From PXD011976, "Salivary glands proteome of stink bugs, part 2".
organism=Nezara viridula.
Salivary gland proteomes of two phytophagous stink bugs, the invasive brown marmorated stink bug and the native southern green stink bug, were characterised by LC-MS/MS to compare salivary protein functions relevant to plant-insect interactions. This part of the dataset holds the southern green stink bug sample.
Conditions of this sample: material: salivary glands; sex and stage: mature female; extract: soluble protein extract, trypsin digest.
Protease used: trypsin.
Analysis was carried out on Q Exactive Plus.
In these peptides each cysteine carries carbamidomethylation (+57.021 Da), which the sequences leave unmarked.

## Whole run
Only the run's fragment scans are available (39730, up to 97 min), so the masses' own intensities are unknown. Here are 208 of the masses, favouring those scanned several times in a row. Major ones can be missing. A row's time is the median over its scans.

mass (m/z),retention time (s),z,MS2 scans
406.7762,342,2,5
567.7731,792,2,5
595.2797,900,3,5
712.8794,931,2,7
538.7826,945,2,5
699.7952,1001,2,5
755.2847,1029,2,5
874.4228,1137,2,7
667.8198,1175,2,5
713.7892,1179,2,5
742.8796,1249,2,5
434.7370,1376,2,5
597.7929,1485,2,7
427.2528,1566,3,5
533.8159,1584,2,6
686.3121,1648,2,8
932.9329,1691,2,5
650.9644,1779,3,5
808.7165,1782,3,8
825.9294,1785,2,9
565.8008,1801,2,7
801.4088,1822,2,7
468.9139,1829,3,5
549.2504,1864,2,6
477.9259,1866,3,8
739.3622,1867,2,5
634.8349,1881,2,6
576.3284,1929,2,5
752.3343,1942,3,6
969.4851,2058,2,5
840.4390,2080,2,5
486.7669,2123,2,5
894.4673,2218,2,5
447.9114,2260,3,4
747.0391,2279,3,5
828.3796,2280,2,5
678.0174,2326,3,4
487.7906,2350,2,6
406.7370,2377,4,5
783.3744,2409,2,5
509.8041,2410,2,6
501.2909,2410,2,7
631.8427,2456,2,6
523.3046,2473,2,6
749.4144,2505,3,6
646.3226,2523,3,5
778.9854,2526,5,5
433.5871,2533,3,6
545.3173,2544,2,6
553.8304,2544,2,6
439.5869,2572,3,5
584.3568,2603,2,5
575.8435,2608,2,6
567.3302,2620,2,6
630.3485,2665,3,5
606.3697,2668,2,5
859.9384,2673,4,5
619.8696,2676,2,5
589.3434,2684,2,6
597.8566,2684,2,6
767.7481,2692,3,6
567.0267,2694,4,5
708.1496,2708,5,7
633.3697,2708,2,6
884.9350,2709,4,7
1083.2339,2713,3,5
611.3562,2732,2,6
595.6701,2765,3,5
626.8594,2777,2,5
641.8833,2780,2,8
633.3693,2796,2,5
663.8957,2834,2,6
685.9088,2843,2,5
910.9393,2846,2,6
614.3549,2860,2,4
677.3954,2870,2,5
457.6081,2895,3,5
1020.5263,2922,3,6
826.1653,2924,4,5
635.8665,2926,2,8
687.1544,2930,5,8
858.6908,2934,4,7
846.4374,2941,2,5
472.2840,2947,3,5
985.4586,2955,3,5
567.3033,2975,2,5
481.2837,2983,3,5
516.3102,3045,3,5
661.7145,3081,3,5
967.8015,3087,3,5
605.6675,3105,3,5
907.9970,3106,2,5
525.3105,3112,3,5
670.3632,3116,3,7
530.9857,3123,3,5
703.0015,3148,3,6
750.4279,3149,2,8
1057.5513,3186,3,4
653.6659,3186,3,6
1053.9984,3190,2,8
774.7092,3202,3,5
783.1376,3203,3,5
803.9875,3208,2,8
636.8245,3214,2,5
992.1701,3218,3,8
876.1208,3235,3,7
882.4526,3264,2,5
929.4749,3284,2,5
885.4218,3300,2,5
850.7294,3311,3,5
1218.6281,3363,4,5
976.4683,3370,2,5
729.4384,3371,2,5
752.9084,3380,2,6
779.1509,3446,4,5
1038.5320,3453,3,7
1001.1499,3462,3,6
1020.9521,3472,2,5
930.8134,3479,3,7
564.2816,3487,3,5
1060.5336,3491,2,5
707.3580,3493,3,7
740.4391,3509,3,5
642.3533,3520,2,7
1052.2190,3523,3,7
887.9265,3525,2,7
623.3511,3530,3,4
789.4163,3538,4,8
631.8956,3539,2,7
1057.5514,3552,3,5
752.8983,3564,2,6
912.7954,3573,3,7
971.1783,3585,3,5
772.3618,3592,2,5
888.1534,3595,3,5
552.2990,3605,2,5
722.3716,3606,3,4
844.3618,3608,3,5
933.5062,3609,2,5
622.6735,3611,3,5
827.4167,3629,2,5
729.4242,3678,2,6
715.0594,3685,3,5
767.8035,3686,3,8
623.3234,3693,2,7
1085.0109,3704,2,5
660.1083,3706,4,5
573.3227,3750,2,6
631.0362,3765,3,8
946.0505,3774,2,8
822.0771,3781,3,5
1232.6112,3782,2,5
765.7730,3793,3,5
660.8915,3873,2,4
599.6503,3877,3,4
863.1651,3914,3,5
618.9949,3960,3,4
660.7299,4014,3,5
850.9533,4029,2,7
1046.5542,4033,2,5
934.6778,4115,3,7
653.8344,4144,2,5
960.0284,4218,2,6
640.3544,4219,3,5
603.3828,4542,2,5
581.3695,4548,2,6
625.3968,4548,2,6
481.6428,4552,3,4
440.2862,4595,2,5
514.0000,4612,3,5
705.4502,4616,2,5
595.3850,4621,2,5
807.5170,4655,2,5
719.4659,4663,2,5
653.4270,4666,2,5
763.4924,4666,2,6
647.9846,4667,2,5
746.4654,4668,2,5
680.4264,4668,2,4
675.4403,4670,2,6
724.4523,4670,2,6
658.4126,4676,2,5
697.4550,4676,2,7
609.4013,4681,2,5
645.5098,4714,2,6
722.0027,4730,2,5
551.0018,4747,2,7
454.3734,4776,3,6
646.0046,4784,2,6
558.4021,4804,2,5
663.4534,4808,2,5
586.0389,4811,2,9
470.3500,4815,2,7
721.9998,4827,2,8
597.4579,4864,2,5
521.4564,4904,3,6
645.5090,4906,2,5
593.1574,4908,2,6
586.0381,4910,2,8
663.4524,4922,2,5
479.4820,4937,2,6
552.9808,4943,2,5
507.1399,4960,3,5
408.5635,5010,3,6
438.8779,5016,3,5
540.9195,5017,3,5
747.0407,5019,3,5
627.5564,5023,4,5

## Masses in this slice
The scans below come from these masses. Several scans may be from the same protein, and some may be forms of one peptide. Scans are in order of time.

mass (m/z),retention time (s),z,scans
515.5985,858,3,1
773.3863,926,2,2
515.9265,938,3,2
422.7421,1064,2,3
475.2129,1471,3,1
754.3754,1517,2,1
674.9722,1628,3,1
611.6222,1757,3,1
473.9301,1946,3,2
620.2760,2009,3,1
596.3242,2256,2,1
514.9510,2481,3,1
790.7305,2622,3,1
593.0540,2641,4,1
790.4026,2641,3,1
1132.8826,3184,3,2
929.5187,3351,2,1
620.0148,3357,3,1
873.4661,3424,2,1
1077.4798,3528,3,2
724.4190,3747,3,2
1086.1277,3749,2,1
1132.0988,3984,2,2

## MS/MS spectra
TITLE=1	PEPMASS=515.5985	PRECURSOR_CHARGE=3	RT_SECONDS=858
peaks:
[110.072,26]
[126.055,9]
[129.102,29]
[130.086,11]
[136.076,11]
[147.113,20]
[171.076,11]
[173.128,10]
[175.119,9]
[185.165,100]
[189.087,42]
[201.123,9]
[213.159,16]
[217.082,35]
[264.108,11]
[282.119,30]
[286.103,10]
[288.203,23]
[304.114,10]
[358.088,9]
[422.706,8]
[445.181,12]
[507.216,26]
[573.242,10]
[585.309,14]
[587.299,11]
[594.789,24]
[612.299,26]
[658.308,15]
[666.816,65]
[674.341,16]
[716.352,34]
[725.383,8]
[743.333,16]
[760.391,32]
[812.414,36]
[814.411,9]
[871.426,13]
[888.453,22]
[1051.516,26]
Marked peaks: immonium H 110.072, y1-H2O 129.102, y1-NH3 130.086, immonium Y 136.076, y1 147.113, int. SI-CO 173.128, a2 185.165, int. SI 201.123, b2 213.159, int. GSH-H2O 264.108, int. GSH 282.119, int. GSHY 445.181, y11(2+) 594.789, y13-NH3(2+) 658.308, y13(2+) 666.816, y14(2+) 716.352, y8 760.391, y9-NH3 871.426, y9 888.453, y10 1051.516
Candidate: LVGSHYQGGNGQSIK (confidence 99%)
From: Phosphatidylinositol-specific phospholipase C X domain-containing protein (NEZAVI_LOCUS3202, A0A9P0E9C6)

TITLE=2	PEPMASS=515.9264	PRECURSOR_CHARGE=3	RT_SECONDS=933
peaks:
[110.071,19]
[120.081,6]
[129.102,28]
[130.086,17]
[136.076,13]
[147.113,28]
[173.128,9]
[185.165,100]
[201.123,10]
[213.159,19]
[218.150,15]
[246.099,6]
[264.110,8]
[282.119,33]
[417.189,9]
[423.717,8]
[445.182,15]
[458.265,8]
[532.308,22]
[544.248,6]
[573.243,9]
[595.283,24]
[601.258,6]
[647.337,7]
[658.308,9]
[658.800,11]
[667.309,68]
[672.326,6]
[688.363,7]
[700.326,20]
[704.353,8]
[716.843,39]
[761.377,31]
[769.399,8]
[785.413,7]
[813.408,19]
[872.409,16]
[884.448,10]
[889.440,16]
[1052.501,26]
Against scan 1, the neutral mass is about 0.98 Da heavier. Recurring here: that scan's b2 and y1. Moved by the same mass, divided by the ion's charge: scan 1's y8 to 761.377, y9 to 889.440, y10 to 1052.501, y11(2+) to 595.283, y13(2+) to 667.309.
Marked peaks: immonium H 110.071, y1-H2O 129.102, y1-NH3 130.086, immonium Y 136.076, y1 147.113, int. SI-CO 173.128, a2 185.165, int. SI 201.123, b2 213.159, int. GSH-H2O 264.110, int. GSH 282.119, int. GSHY 445.182, y5 532.308, y11(2+) 595.283, y6 647.337, y13-H2O(2+) 658.308, y13-NH3(2+) 658.800, y13(2+) 667.309, b14(2+) 700.326, y7 704.353, y14(2+) 716.843, y8 761.377, y9-NH3 872.409, y9 889.440, y10 1052.501
Candidate: LVGSHYQGGN(+0.98)GQSIK (confidence 99%)
From: Phosphatidylinositol-specific phospholipase C X domain-containing protein (NEZAVI_LOCUS3202, A0A9P0E9C6)

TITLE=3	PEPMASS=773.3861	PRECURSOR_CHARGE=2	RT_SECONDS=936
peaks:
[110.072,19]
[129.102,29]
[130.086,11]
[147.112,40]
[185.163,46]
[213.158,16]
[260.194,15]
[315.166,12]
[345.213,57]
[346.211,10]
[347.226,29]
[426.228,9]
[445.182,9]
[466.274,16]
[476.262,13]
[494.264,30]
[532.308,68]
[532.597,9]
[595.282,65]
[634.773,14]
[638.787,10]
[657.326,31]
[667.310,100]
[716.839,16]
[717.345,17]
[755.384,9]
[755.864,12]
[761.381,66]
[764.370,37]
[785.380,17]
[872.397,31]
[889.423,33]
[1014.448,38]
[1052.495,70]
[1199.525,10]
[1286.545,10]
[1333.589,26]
The same neutral mass as scan 2, in a different charge state and at about the same time. Shared peaks include that scan's y1, y5, y8, y9, y10, y11(2+), y13(2+) and y14(2+).
Marked peaks: immonium H 110.072, y1-H2O 129.102, y1-NH3 130.086, y1 147.112, a2 185.163, b2 213.158, y2 260.194, y3 347.226, int. GSHY 445.182, a5 466.274, b5-H2O 476.262, b5 494.264, y5 532.308, y11(2+) 595.282, b13-H2O(2+) 634.773, y12(2+) 638.787, b6 657.326, y13(2+) 667.310, y14(2+) 716.839, y14(2+) isotope 717.345, y8 761.381, precursor-H2O(2+) 764.370, b7 785.380, y9-NH3 872.397, y9 889.423, b10 1014.448, y10 1052.495, b12 1199.525, b13 1286.545, y13 1333.589
Candidate: LVGSHYQGGN(+0.98)GQSIK (confidence 99%)
From: Phosphatidylinositol-specific phospholipase C X domain-containing protein (NEZAVI_LOCUS3202, A0A9P0E9C6)

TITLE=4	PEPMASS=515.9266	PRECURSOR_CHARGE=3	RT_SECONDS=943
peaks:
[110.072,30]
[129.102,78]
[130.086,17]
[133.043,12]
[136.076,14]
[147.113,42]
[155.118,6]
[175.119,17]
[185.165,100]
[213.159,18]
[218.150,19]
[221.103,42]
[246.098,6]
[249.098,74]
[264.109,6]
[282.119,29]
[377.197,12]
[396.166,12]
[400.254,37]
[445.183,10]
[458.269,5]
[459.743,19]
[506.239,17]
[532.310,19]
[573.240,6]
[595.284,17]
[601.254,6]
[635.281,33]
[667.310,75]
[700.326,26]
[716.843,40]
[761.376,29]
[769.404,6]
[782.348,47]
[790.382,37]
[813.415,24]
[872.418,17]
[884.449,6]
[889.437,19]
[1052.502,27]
Same neutral mass as scan 3, at another charge and at about the same time. Shared peaks include scan 3's y1, y5, y8, y9, y10, y11(2+), y13(2+) and y14(2+).
Marked peaks: immonium H 110.072, y1-H2O 129.102, y1-NH3 130.086, immonium Y 136.076, y1 147.113, a2 185.165, b2 213.159, int. GSH-H2O 264.109, int. GSH 282.119, int. GSHY 445.183, y5 532.310, y11(2+) 595.284, b13-NH3(2+) 635.281, y13(2+) 667.310, b14(2+) 700.326, y14(2+) 716.843, y8 761.376, y9-NH3 872.418, y9 889.437, y10 1052.502
Candidate: LVGSHYQGGN(+0.98)GQSIK (confidence 95%)
From: Phosphatidylinositol-specific phospholipase C X domain-containing protein (NEZAVI_LOCUS3202, A0A9P0E9C6)

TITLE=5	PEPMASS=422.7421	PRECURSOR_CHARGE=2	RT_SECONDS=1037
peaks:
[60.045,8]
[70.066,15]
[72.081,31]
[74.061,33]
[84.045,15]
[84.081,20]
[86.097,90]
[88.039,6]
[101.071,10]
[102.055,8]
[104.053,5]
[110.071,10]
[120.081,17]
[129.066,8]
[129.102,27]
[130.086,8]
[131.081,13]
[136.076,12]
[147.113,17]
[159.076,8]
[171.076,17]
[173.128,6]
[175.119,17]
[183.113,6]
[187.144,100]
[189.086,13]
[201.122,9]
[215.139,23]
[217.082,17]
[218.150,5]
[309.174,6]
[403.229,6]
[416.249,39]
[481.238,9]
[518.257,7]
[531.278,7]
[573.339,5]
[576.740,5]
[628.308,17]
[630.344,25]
Marked peaks: immonium P 70.066, immonium V 72.081, a1 74.061, immonium K-NH3 84.081, immonium L/I 86.097, immonium D 88.039, y1-H2O 129.102, y1-NH3 130.086, y1 147.113, a2 187.144, y2-NH3 201.122, b2 215.139, y2 218.150, y4 416.249, y5 531.278, y6 630.344
Candidate: TLVDPTAK (confidence 99%)
From: NADH-cytochrome b5 reductase (NEZAVI_LOCUS3593, A0A9P0GYV7)

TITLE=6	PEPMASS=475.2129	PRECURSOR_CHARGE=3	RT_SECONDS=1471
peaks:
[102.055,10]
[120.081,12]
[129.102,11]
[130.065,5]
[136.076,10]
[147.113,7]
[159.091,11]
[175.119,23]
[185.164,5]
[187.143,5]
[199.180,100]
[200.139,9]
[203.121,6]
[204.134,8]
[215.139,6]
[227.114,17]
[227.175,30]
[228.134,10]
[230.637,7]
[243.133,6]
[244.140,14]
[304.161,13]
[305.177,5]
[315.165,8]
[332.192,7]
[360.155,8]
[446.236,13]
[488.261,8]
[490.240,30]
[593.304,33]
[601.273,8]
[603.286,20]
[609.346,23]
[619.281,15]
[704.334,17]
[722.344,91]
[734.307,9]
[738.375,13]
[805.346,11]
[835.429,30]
Marked peaks: immonium E 102.055, immonium F 120.081, immonium W 159.091, y1 175.119, b2-NH3 227.114, b2 244.140, y2 304.161, int. PFD 360.155, b4 488.261, y3 490.240, y4-H2O 601.273, b5 603.286, y4 619.281, y5 734.307, b7 805.346
Candidate: SRPFDSDEWER (confidence 99%)
From: Phosphatidylinositol-specific phospholipase C X domain-containing protein (NEZAVI_LOCUS3202, A0A9P0E9C6)
Likely also present: LLEFNQGK/2 at m/z 474.76, with y1 147.113, y2 204.134, b2 227.175, y3 332.192, y4 446.236, y5 593.304, y6 722.344, y7 835.429

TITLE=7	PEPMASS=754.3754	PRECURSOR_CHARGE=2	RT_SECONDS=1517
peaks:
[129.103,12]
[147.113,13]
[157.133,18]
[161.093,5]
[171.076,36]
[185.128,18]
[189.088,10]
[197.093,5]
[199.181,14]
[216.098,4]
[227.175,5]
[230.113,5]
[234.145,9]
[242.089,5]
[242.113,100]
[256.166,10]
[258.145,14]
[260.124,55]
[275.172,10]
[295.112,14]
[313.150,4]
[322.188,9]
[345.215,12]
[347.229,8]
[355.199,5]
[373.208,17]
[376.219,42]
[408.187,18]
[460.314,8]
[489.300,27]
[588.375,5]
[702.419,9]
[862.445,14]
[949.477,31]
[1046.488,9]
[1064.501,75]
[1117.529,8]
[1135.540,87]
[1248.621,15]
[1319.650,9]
Marked peaks: y1-H2O 129.103, y1 147.113, int. AL-CO 157.133, a2 161.093, b2-H2O 171.076, int. AL 185.128, b2 189.088, int. TQ 230.113, b3-H2O 242.113, int. ALA 256.166, y2-NH3 258.145, b3 260.124, y2 275.172, a4 345.215, b4-H2O 355.199, b4 373.208, y3 376.219, y4 489.300, y5 588.375, y6 702.419, y7 862.445, y8 949.477, y9-H2O 1046.488, y9 1064.501, y10-H2O 1117.529, y10 1135.540, y11 1248.621, y12 1319.650
Candidate: STALADSCNVLTQK (confidence 99%)
From: Phosphatidylinositol-specific phospholipase C X domain-containing protein (NEZAVI_LOCUS3202, A0A9P0E9C6)

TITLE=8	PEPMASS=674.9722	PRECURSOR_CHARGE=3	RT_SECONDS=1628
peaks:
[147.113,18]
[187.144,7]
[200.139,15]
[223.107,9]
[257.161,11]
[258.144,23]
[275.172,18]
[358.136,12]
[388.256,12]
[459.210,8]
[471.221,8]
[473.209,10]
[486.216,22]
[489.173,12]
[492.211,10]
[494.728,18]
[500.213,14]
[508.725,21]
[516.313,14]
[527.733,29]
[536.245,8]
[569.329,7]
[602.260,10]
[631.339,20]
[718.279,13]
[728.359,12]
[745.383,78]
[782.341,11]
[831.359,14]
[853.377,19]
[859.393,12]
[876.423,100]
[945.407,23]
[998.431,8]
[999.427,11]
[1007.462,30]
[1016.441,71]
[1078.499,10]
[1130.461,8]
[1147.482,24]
Marked peaks: y1 147.113, a2 223.107, y2-H2O 257.161, y2-NH3 258.144, y2 275.172, int. NDQ 358.136, y3 388.256, int. NDQI 471.221, b8(2+) 473.209, int. MNDQ 489.173, b9-NH3(2+) 500.213, b9(2+) 508.725, y4 516.313, y5 631.339, b6 718.279, y6-NH3 728.359, y6 745.383, b7 831.359, y7-NH3 859.393, y7 876.423, b8 945.407, b9-H2O 998.431, y8 1007.462, b9 1016.441, y9 1078.499, b10-NH3 1130.461, b10 1147.482
Candidate: YSNTHDLNAMMNDQIQK (confidence 99%)
From: Phosphatidylinositol-specific phospholipase C X domain-containing protein (NEZAVI_LOCUS3202, A0A9P0E9C6)

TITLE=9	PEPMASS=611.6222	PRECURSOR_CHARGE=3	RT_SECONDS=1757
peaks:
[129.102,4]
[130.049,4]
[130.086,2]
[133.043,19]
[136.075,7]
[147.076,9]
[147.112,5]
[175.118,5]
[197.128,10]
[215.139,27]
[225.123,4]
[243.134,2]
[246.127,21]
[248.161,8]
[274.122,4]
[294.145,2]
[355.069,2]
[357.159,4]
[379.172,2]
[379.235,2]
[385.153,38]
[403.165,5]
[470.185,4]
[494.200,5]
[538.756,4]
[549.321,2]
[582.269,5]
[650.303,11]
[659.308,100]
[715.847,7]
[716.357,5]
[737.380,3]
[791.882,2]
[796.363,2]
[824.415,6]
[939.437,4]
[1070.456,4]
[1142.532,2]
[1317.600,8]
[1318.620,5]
Marked peaks: y1-H2O 129.102, y1-NH3 130.086, immonium C(cam) 133.043, y1 147.112, a2 215.139, b2-H2O 225.123, b2 243.134, int. IC-CO 246.127, y2 248.161, int. IC 274.122, int. PGSH 379.172, b3-H2O 385.153, b3 403.165, int. PGSHD 494.200, y10(2+) 538.756, y5 549.321, y11(2+) 582.269, y13-H2O(2+) 650.303, y13(2+) 659.308, y14(2+) 715.847, y7 737.380, y8 824.415, y9 939.437, y13 1317.600
Candidate: EICIPGSHDSGMSTLTK (confidence 99%)
From: Phosphatidylinositol-specific phospholipase C X domain-containing protein (NEZAVI_LOCUS3202, A0A9P0E9C6)

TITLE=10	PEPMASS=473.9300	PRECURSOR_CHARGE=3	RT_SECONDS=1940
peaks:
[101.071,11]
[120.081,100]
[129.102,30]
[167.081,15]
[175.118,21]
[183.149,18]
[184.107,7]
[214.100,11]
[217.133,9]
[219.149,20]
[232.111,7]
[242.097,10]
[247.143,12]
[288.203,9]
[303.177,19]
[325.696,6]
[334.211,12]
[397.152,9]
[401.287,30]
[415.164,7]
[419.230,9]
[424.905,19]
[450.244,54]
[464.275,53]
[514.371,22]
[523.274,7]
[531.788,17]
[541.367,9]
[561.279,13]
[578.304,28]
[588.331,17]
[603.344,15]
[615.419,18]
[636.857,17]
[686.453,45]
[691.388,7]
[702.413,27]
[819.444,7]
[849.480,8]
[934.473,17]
Marked peaks: immonium Q 101.071, immonium F 120.081, y1 175.118, a2 217.133, y3 303.177, y11(3+) 424.905, y4 450.244, y9-NH3(2+) 523.274, y9(2+) 531.788, y5-NH3 561.279, y5 578.304, y10(2+) 588.331, y11(2+) 636.857, y6 691.388, y7 819.444, y8 934.473
Candidate: FPIKDQLQFGAR (confidence 99%)
From: Phosphatidylinositol-specific phospholipase C X domain-containing protein (NEZAVI_LOCUS3202, A0A9P0E9C6)

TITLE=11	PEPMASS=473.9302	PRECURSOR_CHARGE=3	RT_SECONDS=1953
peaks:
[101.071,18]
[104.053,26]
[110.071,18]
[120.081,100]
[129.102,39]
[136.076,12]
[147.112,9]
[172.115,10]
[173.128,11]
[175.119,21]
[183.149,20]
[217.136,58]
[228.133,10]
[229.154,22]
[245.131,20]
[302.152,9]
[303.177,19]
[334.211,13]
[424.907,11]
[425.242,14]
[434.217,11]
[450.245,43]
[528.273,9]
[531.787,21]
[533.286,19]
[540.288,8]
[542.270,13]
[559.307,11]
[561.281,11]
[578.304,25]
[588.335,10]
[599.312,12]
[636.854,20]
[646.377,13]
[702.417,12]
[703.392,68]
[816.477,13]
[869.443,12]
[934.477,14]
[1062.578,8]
Same precursor as scan 10 and at about the same time. Recurring here: scan 10's y3, y4, y5, y8, y9(2+), y10(2+), y11(2+) and y11(3+).
Marked peaks: immonium Q 101.071, immonium F 120.081, y1 175.119, a2 217.136, b2 245.131, y3 303.177, y11(3+) 424.907, y11(3+) isotope 425.242, y4 450.245, y9(2+) 531.787, b9(2+) 559.307, y5-NH3 561.281, y5 578.304, y10(2+) 588.335, y11(2+) 636.854, y8 934.477, y9 1062.578
Candidate: FPIKDQLQFGAR (confidence 99%)
From: Phosphatidylinositol-specific phospholipase C X domain-containing protein (NEZAVI_LOCUS3202, A0A9P0E9C6)

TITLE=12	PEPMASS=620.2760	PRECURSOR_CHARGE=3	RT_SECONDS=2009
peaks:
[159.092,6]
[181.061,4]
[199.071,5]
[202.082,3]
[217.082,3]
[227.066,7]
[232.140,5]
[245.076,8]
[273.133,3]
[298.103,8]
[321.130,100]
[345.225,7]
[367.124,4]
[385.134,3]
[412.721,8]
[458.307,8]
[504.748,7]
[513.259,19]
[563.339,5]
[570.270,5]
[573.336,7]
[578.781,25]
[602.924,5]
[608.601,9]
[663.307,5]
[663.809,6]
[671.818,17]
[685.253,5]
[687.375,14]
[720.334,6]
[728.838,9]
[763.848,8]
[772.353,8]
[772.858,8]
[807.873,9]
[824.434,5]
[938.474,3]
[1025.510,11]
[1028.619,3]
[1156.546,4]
Marked peaks: immonium W 159.092, int. SN 202.082, a2 217.082, b2-H2O 227.066, y2 232.140, b2 245.076, b3-H2O 298.103, y3 345.225, b4-H2O 385.134, y7(2+) 412.721, y4 458.307, y9-NH3(2+) 504.748, y9(2+) 513.259, y10-NH3(2+) 570.270, y5 573.336, y10(2+) 578.781, y11-NH3(2+) 663.307, y11-NH3(2+) isotope 663.809, y11(2+) 671.818, b6-H2O 685.253, y6 687.375, y12-NH3(2+) 720.334, y12(2+) 728.838, y13-NH3(2+) 763.848, y13(2+) 772.353, y13(2+) isotope 772.858, y14(2+) 807.873, y7 824.434, y8 938.474, y9 1025.510, y10 1156.546
Candidate: EDASNWMSNHNDILGR (confidence 99%)
From: Phosphatidylinositol-specific phospholipase C X domain-containing protein (NEZAVI_LOCUS3202, A0A9P0E9C6)

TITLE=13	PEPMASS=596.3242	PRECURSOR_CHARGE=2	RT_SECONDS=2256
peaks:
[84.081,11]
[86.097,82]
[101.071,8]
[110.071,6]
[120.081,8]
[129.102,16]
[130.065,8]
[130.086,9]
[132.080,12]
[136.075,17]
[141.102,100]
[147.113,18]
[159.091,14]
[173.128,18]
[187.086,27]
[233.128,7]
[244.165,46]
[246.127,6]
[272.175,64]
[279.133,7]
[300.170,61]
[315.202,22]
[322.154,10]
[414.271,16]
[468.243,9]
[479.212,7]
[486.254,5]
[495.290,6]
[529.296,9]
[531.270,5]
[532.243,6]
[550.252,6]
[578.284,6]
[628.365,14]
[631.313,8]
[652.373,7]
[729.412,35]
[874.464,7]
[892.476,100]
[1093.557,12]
Marked peaks: immonium K-NH3 84.081, immonium L/I 86.097, y1-H2O 129.102, y1-NH3 130.086, immonium Y 136.075, y1 147.113, immonium W 159.091, y2 244.165, a2 272.175, b2 300.170, y3 315.202, y4 414.271, int. YTVD 479.212, y5 529.296, y9-NH3(2+) 531.270, y6 628.365, y7 729.412, y8-H2O 874.464, y8 892.476
Candidate: LWYTVDVAPK (confidence 99%)
From: NADH-cytochrome b5 reductase (NEZAVI_LOCUS3593, A0A9P0GYV7)

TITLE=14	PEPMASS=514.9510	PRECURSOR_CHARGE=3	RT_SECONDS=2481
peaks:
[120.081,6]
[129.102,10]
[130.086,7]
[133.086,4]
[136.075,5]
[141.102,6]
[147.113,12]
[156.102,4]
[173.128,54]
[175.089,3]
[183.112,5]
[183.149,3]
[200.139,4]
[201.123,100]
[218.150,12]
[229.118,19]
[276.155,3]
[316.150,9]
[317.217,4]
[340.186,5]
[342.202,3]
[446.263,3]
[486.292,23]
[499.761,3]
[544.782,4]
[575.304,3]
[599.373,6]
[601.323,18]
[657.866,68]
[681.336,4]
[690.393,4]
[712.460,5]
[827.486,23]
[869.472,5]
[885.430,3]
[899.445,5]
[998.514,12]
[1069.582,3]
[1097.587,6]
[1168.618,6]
Marked peaks: y1-H2O 129.102, y1-NH3 130.086, y1 147.113, y2-H2O 200.139, a2 201.123, y2 218.150, b2 229.118, y3 317.217, b3 342.202, y4 446.263, y9(2+) 544.782, y5 575.304, y10(2+) 601.323, y11(2+) 657.866, a9 1069.582, b9 1097.587
Candidate: DILLRDELEEVAK (confidence 99%)
From: NADH-cytochrome b5 reductase (NEZAVI_LOCUS3593, A0A9P0GYV7)

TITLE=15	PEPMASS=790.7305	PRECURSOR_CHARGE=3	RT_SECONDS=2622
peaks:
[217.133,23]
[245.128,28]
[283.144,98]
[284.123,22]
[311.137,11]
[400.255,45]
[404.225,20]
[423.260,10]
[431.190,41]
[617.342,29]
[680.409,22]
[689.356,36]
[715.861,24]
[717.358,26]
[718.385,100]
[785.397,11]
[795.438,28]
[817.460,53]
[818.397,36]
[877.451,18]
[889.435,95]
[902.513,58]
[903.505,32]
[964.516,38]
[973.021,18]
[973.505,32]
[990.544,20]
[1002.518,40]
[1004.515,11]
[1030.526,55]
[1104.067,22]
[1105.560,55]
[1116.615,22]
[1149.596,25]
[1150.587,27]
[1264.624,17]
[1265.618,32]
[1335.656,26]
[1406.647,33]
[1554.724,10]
Marked peaks: a2 283.144, b2 311.137, y3 423.260, y5 617.342, y6 718.385, y7 817.460, b14-NH3(2+) 818.397, b7 877.451, y8 964.516, y17(2+) 973.021, b8-NH3 973.505, b8 990.544, y18(2+) 1030.526, y19(2+) 1104.067, b9 1105.560, y10 1150.587, y11 1265.618, b12 1406.647
Candidate: YFDVRPVLDN(+0.98)GEFVTGHYIK (confidence 98%)
From: Phosphatidylinositol-specific phospholipase C X domain-containing protein (NEZAVI_LOCUS3202, A0A9P0E9C6)

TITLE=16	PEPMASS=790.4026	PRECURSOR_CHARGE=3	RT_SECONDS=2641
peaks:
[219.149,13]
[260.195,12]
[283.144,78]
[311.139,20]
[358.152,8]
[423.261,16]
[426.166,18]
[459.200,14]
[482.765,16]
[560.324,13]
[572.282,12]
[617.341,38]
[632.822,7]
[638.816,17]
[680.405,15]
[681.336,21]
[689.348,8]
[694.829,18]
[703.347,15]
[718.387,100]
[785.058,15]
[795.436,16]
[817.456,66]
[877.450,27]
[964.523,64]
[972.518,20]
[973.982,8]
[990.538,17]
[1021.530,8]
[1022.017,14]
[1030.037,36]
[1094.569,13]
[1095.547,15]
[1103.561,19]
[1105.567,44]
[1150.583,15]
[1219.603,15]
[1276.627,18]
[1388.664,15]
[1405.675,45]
Compared with scan 15, this peptide measures about 0.98 Da lighter. The peaks in common include scan 15's b8, b9, y3, y5, y6, y7, y8 and y10. Shifted by that mass, divided by the ion's charge: scan 15's b12 to 1405.675, y17(2+) to 972.518, y18(2+) to 1030.037, y19(2+) to 1103.561.
Marked peaks: y2 260.195, a2 283.144, b2 311.139, int. GHY 358.152, y3 423.261, b3 426.166, int. TGHY 459.200, y8(2+) 482.765, y4 560.324, y5 617.341, y11(2+) 632.822, b11(2+) 638.816, b5 681.336, b12-NH3(2+) 694.829, b12(2+) 703.347, y6 718.387, y7 817.456, b7 877.450, y8 964.523, y17(2+) 972.518, b17(2+) 973.982, b8 990.538, y18-NH3(2+) 1021.530, y18(2+) 1030.037, y19-H2O(2+) 1094.569, y19(2+) 1103.561, b9 1105.567, y10 1150.583, b10 1219.603, b11 1276.627, b12-NH3 1388.664, b12 1405.675
Candidate: YFDVRPVLDNGEFVTGHYIK (confidence 99%)
From: Phosphatidylinositol-specific phospholipase C X domain-containing protein (NEZAVI_LOCUS3202, A0A9P0E9C6)

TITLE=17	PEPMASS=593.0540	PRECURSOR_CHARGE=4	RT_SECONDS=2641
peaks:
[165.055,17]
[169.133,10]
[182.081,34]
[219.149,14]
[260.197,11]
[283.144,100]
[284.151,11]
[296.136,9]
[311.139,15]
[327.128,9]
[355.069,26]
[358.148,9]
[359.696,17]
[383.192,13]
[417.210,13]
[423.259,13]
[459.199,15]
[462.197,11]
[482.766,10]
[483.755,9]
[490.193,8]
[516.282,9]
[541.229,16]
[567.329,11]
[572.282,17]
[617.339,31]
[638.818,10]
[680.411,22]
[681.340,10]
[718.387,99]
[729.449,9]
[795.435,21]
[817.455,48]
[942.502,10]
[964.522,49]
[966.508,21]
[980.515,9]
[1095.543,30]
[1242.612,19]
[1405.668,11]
The same neutral mass as scan 16, in a different charge state and at about the same time. Recurring here: that scan's b12, y2, y3, y5, y6, y7, y8 and y8(2+).
Marked peaks: y2 260.197, a2 283.144, int. TGH 296.136, b2 311.139, int. GHY 358.148, y6(2+) 359.696, y3 423.259, int. TGHY 459.199, y8(2+) 482.766, y5 617.339, b11(2+) 638.818, b5 681.340, y6 718.387, y7 817.455, y8 964.522, b12 1405.668
Candidate: YFDVRPVLDNGEFVTGHYIK (confidence 90%)
From: Phosphatidylinositol-specific phospholipase C X domain-containing protein (NEZAVI_LOCUS3202, A0A9P0E9C6)

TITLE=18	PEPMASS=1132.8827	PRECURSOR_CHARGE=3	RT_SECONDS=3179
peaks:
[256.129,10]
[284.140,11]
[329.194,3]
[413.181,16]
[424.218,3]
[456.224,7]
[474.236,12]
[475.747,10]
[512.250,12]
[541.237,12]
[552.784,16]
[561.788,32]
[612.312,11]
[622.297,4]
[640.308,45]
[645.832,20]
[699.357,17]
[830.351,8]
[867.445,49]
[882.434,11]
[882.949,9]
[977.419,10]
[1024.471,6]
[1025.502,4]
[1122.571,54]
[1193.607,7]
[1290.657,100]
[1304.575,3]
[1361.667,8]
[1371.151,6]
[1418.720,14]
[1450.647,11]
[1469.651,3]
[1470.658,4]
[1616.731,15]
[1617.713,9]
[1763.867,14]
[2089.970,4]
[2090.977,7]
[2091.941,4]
Marked peaks: no assignments
Candidate: no peptide assigned

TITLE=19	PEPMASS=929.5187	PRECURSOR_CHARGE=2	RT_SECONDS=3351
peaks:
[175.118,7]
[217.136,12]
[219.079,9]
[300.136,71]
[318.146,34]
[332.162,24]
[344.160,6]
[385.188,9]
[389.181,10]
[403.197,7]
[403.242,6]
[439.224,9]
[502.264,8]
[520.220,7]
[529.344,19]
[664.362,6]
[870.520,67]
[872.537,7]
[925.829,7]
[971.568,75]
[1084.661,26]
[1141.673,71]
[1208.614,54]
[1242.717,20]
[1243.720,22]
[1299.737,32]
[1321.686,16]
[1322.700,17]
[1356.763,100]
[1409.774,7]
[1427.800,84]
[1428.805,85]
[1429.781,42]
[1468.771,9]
Marked peaks: y1 175.118, int. SM 219.079, b3-H2O 300.136, b3 318.146, int. SMI 332.162, int. SMIA 403.197, b5 502.264, y4 529.344, y7 870.520, y8 971.568, y9 1084.661, y10 1141.673, y11 1242.717, y11 isotope 1243.720, y12 1299.737, y13 1356.763, y14 1427.800, y14 isotope 1428.805
Candidate: VSMIAGGTGITPMLQLIR (confidence 99%)
From: NADH-cytochrome b5 reductase (NEZAVI_LOCUS3593, A0A9P0GYV7)

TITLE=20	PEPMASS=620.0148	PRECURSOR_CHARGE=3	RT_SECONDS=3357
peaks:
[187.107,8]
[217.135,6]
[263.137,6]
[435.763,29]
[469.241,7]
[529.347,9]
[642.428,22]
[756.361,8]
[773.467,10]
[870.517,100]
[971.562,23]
The same neutral mass as scan 19, in a different charge state and at about the same time. Shared peaks include that scan's y4, y7 and y8.
Marked peaks: b2 187.107, y7(2+) 435.763, y4 529.347, y5 642.428, b9-H2O 756.361, y6 773.467, y7 870.517, y8 971.562
Candidate: VSMIAGGTGITPMLQLIR (confidence 90%)
From: NADH-cytochrome b5 reductase (NEZAVI_LOCUS3593, A0A9P0GYV7)

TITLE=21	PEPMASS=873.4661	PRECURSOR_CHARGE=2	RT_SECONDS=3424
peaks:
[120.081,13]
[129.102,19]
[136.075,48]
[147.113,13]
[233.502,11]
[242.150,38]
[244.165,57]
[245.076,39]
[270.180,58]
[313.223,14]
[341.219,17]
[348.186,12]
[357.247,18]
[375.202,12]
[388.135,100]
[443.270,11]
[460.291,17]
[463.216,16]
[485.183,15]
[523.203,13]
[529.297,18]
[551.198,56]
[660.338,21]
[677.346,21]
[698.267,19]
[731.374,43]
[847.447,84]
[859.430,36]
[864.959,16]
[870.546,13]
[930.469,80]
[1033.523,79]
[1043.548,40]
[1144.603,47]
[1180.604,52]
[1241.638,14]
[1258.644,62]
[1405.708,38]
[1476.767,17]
Marked peaks: immonium F 120.081, a2 129.102, y1 147.113, int. GLA 242.150, y2 244.165, b3 270.180, a4 313.223, b4 341.219, y3 357.247, y5 529.297, y6 660.338, y7 731.374, y8 859.430, precursor-NH3(2+) 864.959, y9 930.469, y10 1043.548, y11 1144.603, y12 1258.644, y13 1405.708
Candidate: VGLAFNTLAQAMGDLPK (confidence 99%)
From: Sorting nexin (NEZAVI_LOCUS4813, A0A9P0ED32)

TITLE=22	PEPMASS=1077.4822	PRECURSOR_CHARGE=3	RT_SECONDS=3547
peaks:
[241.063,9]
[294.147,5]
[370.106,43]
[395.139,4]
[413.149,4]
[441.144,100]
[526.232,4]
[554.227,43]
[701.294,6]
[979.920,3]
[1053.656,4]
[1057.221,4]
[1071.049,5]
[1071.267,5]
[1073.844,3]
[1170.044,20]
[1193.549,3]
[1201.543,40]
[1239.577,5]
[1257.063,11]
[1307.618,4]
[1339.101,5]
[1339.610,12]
Marked peaks: no assignments
Candidate: unknown

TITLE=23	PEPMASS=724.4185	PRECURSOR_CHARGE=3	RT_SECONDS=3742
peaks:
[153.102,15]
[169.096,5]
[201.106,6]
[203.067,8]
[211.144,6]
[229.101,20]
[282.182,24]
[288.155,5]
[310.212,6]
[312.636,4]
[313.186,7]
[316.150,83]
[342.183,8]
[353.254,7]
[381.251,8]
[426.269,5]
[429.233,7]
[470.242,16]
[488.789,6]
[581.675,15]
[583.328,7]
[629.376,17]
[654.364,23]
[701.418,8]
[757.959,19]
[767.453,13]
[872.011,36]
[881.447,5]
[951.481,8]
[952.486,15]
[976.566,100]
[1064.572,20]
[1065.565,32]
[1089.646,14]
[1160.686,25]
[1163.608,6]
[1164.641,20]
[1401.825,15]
Marked peaks: int. PM-CO 201.106, b2 203.067, int. LP 211.144, int. PM 229.101, int. ALP 282.182, a3 288.155, int. GAIA 313.186, b3 316.150, int. LPM 342.183, b4 429.233, int. PMIGA 470.242, y10(2+) 488.789, int. PMIGAI 583.328, y7 629.376, y15(2+) 701.418, y16(2+) 757.959, y18(2+) 872.011, y10 976.566, b11-H2O 1064.572, y11 1089.646, y12 1160.686, y15 1401.825
Candidate: SDLLPMIGAIALPHLGGIVGAR (confidence 90%)
From: Translocator protein (NEZAVI_LOCUS13040, A0A9P0HMD4)

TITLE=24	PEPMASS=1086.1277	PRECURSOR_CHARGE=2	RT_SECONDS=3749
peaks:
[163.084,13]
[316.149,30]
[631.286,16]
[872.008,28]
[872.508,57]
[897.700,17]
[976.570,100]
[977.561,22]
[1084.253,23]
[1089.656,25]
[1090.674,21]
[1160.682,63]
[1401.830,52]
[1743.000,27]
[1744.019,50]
The same neutral mass as scan 23, at another charge and at about the same time. Recurring here: scan 23's b3, y10, y11, y12, y15 and y18(2+).
Marked peaks: b3 316.149, y18(2+) 872.008, y18(2+) isotope 872.508, y10 976.570, y11 1089.656, y12 1160.682, y15 1401.830, y18 1743.000
Candidate: SDLLPMIGAIALPHLGGIVGAR (confidence 90%)
From: Translocator protein (NEZAVI_LOCUS13040, A0A9P0HMD4)

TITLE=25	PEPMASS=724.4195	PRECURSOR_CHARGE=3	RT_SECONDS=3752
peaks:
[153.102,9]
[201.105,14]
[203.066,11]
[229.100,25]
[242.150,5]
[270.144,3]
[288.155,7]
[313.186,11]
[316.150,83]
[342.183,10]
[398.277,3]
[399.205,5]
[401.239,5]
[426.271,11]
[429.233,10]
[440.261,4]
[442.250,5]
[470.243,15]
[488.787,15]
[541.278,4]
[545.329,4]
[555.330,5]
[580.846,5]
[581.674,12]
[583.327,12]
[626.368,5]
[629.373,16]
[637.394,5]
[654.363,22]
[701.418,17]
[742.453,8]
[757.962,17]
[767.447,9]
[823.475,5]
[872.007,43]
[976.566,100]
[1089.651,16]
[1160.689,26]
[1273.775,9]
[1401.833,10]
Same precursor as scan 23 and at about the same time. Shared peaks include scan 23's y10, y10(2+), y11, y12, y15, y15(2+), y16(2+) and y18(2+).
Marked peaks: int. PM-CO 201.105, b2 203.066, int. PM 229.100, int. IGA 242.150, a3 288.155, int. GAIA 313.186, b3 316.150, int. LPM 342.183, int. PMIG 399.205, a4 401.239, b4 429.233, y9(2+) 440.261, int. PMIGA 470.243, y10(2+) 488.787, y11(2+) 545.329, y6-NH3 555.330, y12(2+) 580.846, int. PMIGAI 583.327, y7 629.373, y13(2+) 637.394, y15(2+) 701.418, y8 742.453, y16(2+) 757.962, y17(2+) 823.475, y18(2+) 872.007, y10 976.566, y11 1089.651, y12 1160.689, y13 1273.775, y15 1401.833
Candidate: SDLLPMIGAIALPHLGGIVGAR (confidence 99%)
From: Translocator protein (NEZAVI_LOCUS13040, A0A9P0HMD4)

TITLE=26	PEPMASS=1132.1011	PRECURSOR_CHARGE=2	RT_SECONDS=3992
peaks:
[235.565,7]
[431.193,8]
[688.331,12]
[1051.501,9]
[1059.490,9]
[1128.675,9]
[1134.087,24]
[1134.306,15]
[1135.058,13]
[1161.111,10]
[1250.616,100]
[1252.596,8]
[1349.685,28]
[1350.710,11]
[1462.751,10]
Marked peaks: int. IDMA 431.193, b7 688.331, y12 1250.616, y13 1349.685, y14 1462.751
Candidate: GSLIDMALLVPTAASCALAFNK (confidence 60%) or anything else (confidence 40%)
From: Translocator protein (NEZAVI_LOCUS13040, A0A9P0HMD4), if the peptide is right

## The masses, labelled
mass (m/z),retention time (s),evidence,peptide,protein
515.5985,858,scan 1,LVGSHYQGGNGQSIK,Phosphatidylinositol-specific phospholipase C X domain-containing protein (A0A9P0E9C6)
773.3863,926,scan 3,LVGSHYQGGN(+0.98)GQSIK,Phosphatidylinositol-specific phospholipase C X domain-containing protein (A0A9P0E9C6)
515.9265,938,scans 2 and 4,LVGSHYQGGN(+0.98)GQSIK,Phosphatidylinositol-specific phospholipase C X domain-containing protein (A0A9P0E9C6)
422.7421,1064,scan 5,TLVDPTAK,NADH-cytochrome b5 reductase (A0A9P0GYV7)
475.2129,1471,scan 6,SRPFDSDEWER,Phosphatidylinositol-specific phospholipase C X domain-containing protein (A0A9P0E9C6)
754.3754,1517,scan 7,STALADSCNVLTQK,Phosphatidylinositol-specific phospholipase C X domain-containing protein (A0A9P0E9C6)
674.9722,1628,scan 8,YSNTHDLNAMMNDQIQK,Phosphatidylinositol-specific phospholipase C X domain-containing protein (A0A9P0E9C6)
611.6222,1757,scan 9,EICIPGSHDSGMSTLTK,Phosphatidylinositol-specific phospholipase C X domain-containing protein (A0A9P0E9C6)
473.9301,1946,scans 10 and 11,FPIKDQLQFGAR,Phosphatidylinositol-specific phospholipase C X domain-containing protein (A0A9P0E9C6)
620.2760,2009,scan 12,EDASNWMSNHNDILGR,Phosphatidylinositol-specific phospholipase C X domain-containing protein (A0A9P0E9C6)
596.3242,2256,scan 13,LWYTVDVAPK,NADH-cytochrome b5 reductase (A0A9P0GYV7)
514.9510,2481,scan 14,DILLRDELEEVAK,NADH-cytochrome b5 reductase (A0A9P0GYV7)
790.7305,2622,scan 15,YFDVRPVLDN(+0.98)GEFVTGHYIK,Phosphatidylinositol-specific phospholipase C X domain-containing protein (A0A9P0E9C6)
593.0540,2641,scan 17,YFDVRPVLDNGEFVTGHYIK,Phosphatidylinositol-specific phospholipase C X domain-containing protein (A0A9P0E9C6)
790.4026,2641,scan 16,YFDVRPVLDNGEFVTGHYIK,Phosphatidylinositol-specific phospholipase C X domain-containing protein (A0A9P0E9C6)
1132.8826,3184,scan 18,unlabelled,-
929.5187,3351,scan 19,VSMIAGGTGITPMLQLIR,NADH-cytochrome b5 reductase (A0A9P0GYV7)
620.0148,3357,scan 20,VSMIAGGTGITPMLQLIR,NADH-cytochrome b5 reductase (A0A9P0GYV7)
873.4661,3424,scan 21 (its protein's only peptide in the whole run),VGLAFNTLAQAMGDLPK,Sorting nexin (A0A9P0ED32) (rests on one peptide)
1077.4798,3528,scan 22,unlabelled,-
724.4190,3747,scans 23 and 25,SDLLPMIGAIALPHLGGIVGAR,Translocator protein (A0A9P0HMD4)
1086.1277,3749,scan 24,SDLLPMIGAIALPHLGGIVGAR,Translocator protein (A0A9P0HMD4)
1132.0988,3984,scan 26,GSLIDMALLVPTAASCALAFNK (uncertain),"Translocator protein (A0A9P0HMD4), if the peptide is right"

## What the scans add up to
- Scans 1, 2, 3, 4, 6, 7, 8, 9, 10, 11, 12, 15, 16 and 17: 8 peptides of Phosphatidylinositol-specific phospholipase C X domain-containing protein (NEZAVI_LOCUS3202, A0A9P0E9C6). These scans cover residues 24-39, 44-121, 151-161 and 230-246 of its 362 residues.
- Scans 5, 13, 14, 19 and 20: 4 peptides of NADH-cytochrome b5 reductase (NEZAVI_LOCUS3593, A0A9P0GYV7). These scans cover residues 41-48, 181-198, 221-233 and 241-250 of its 307 residues.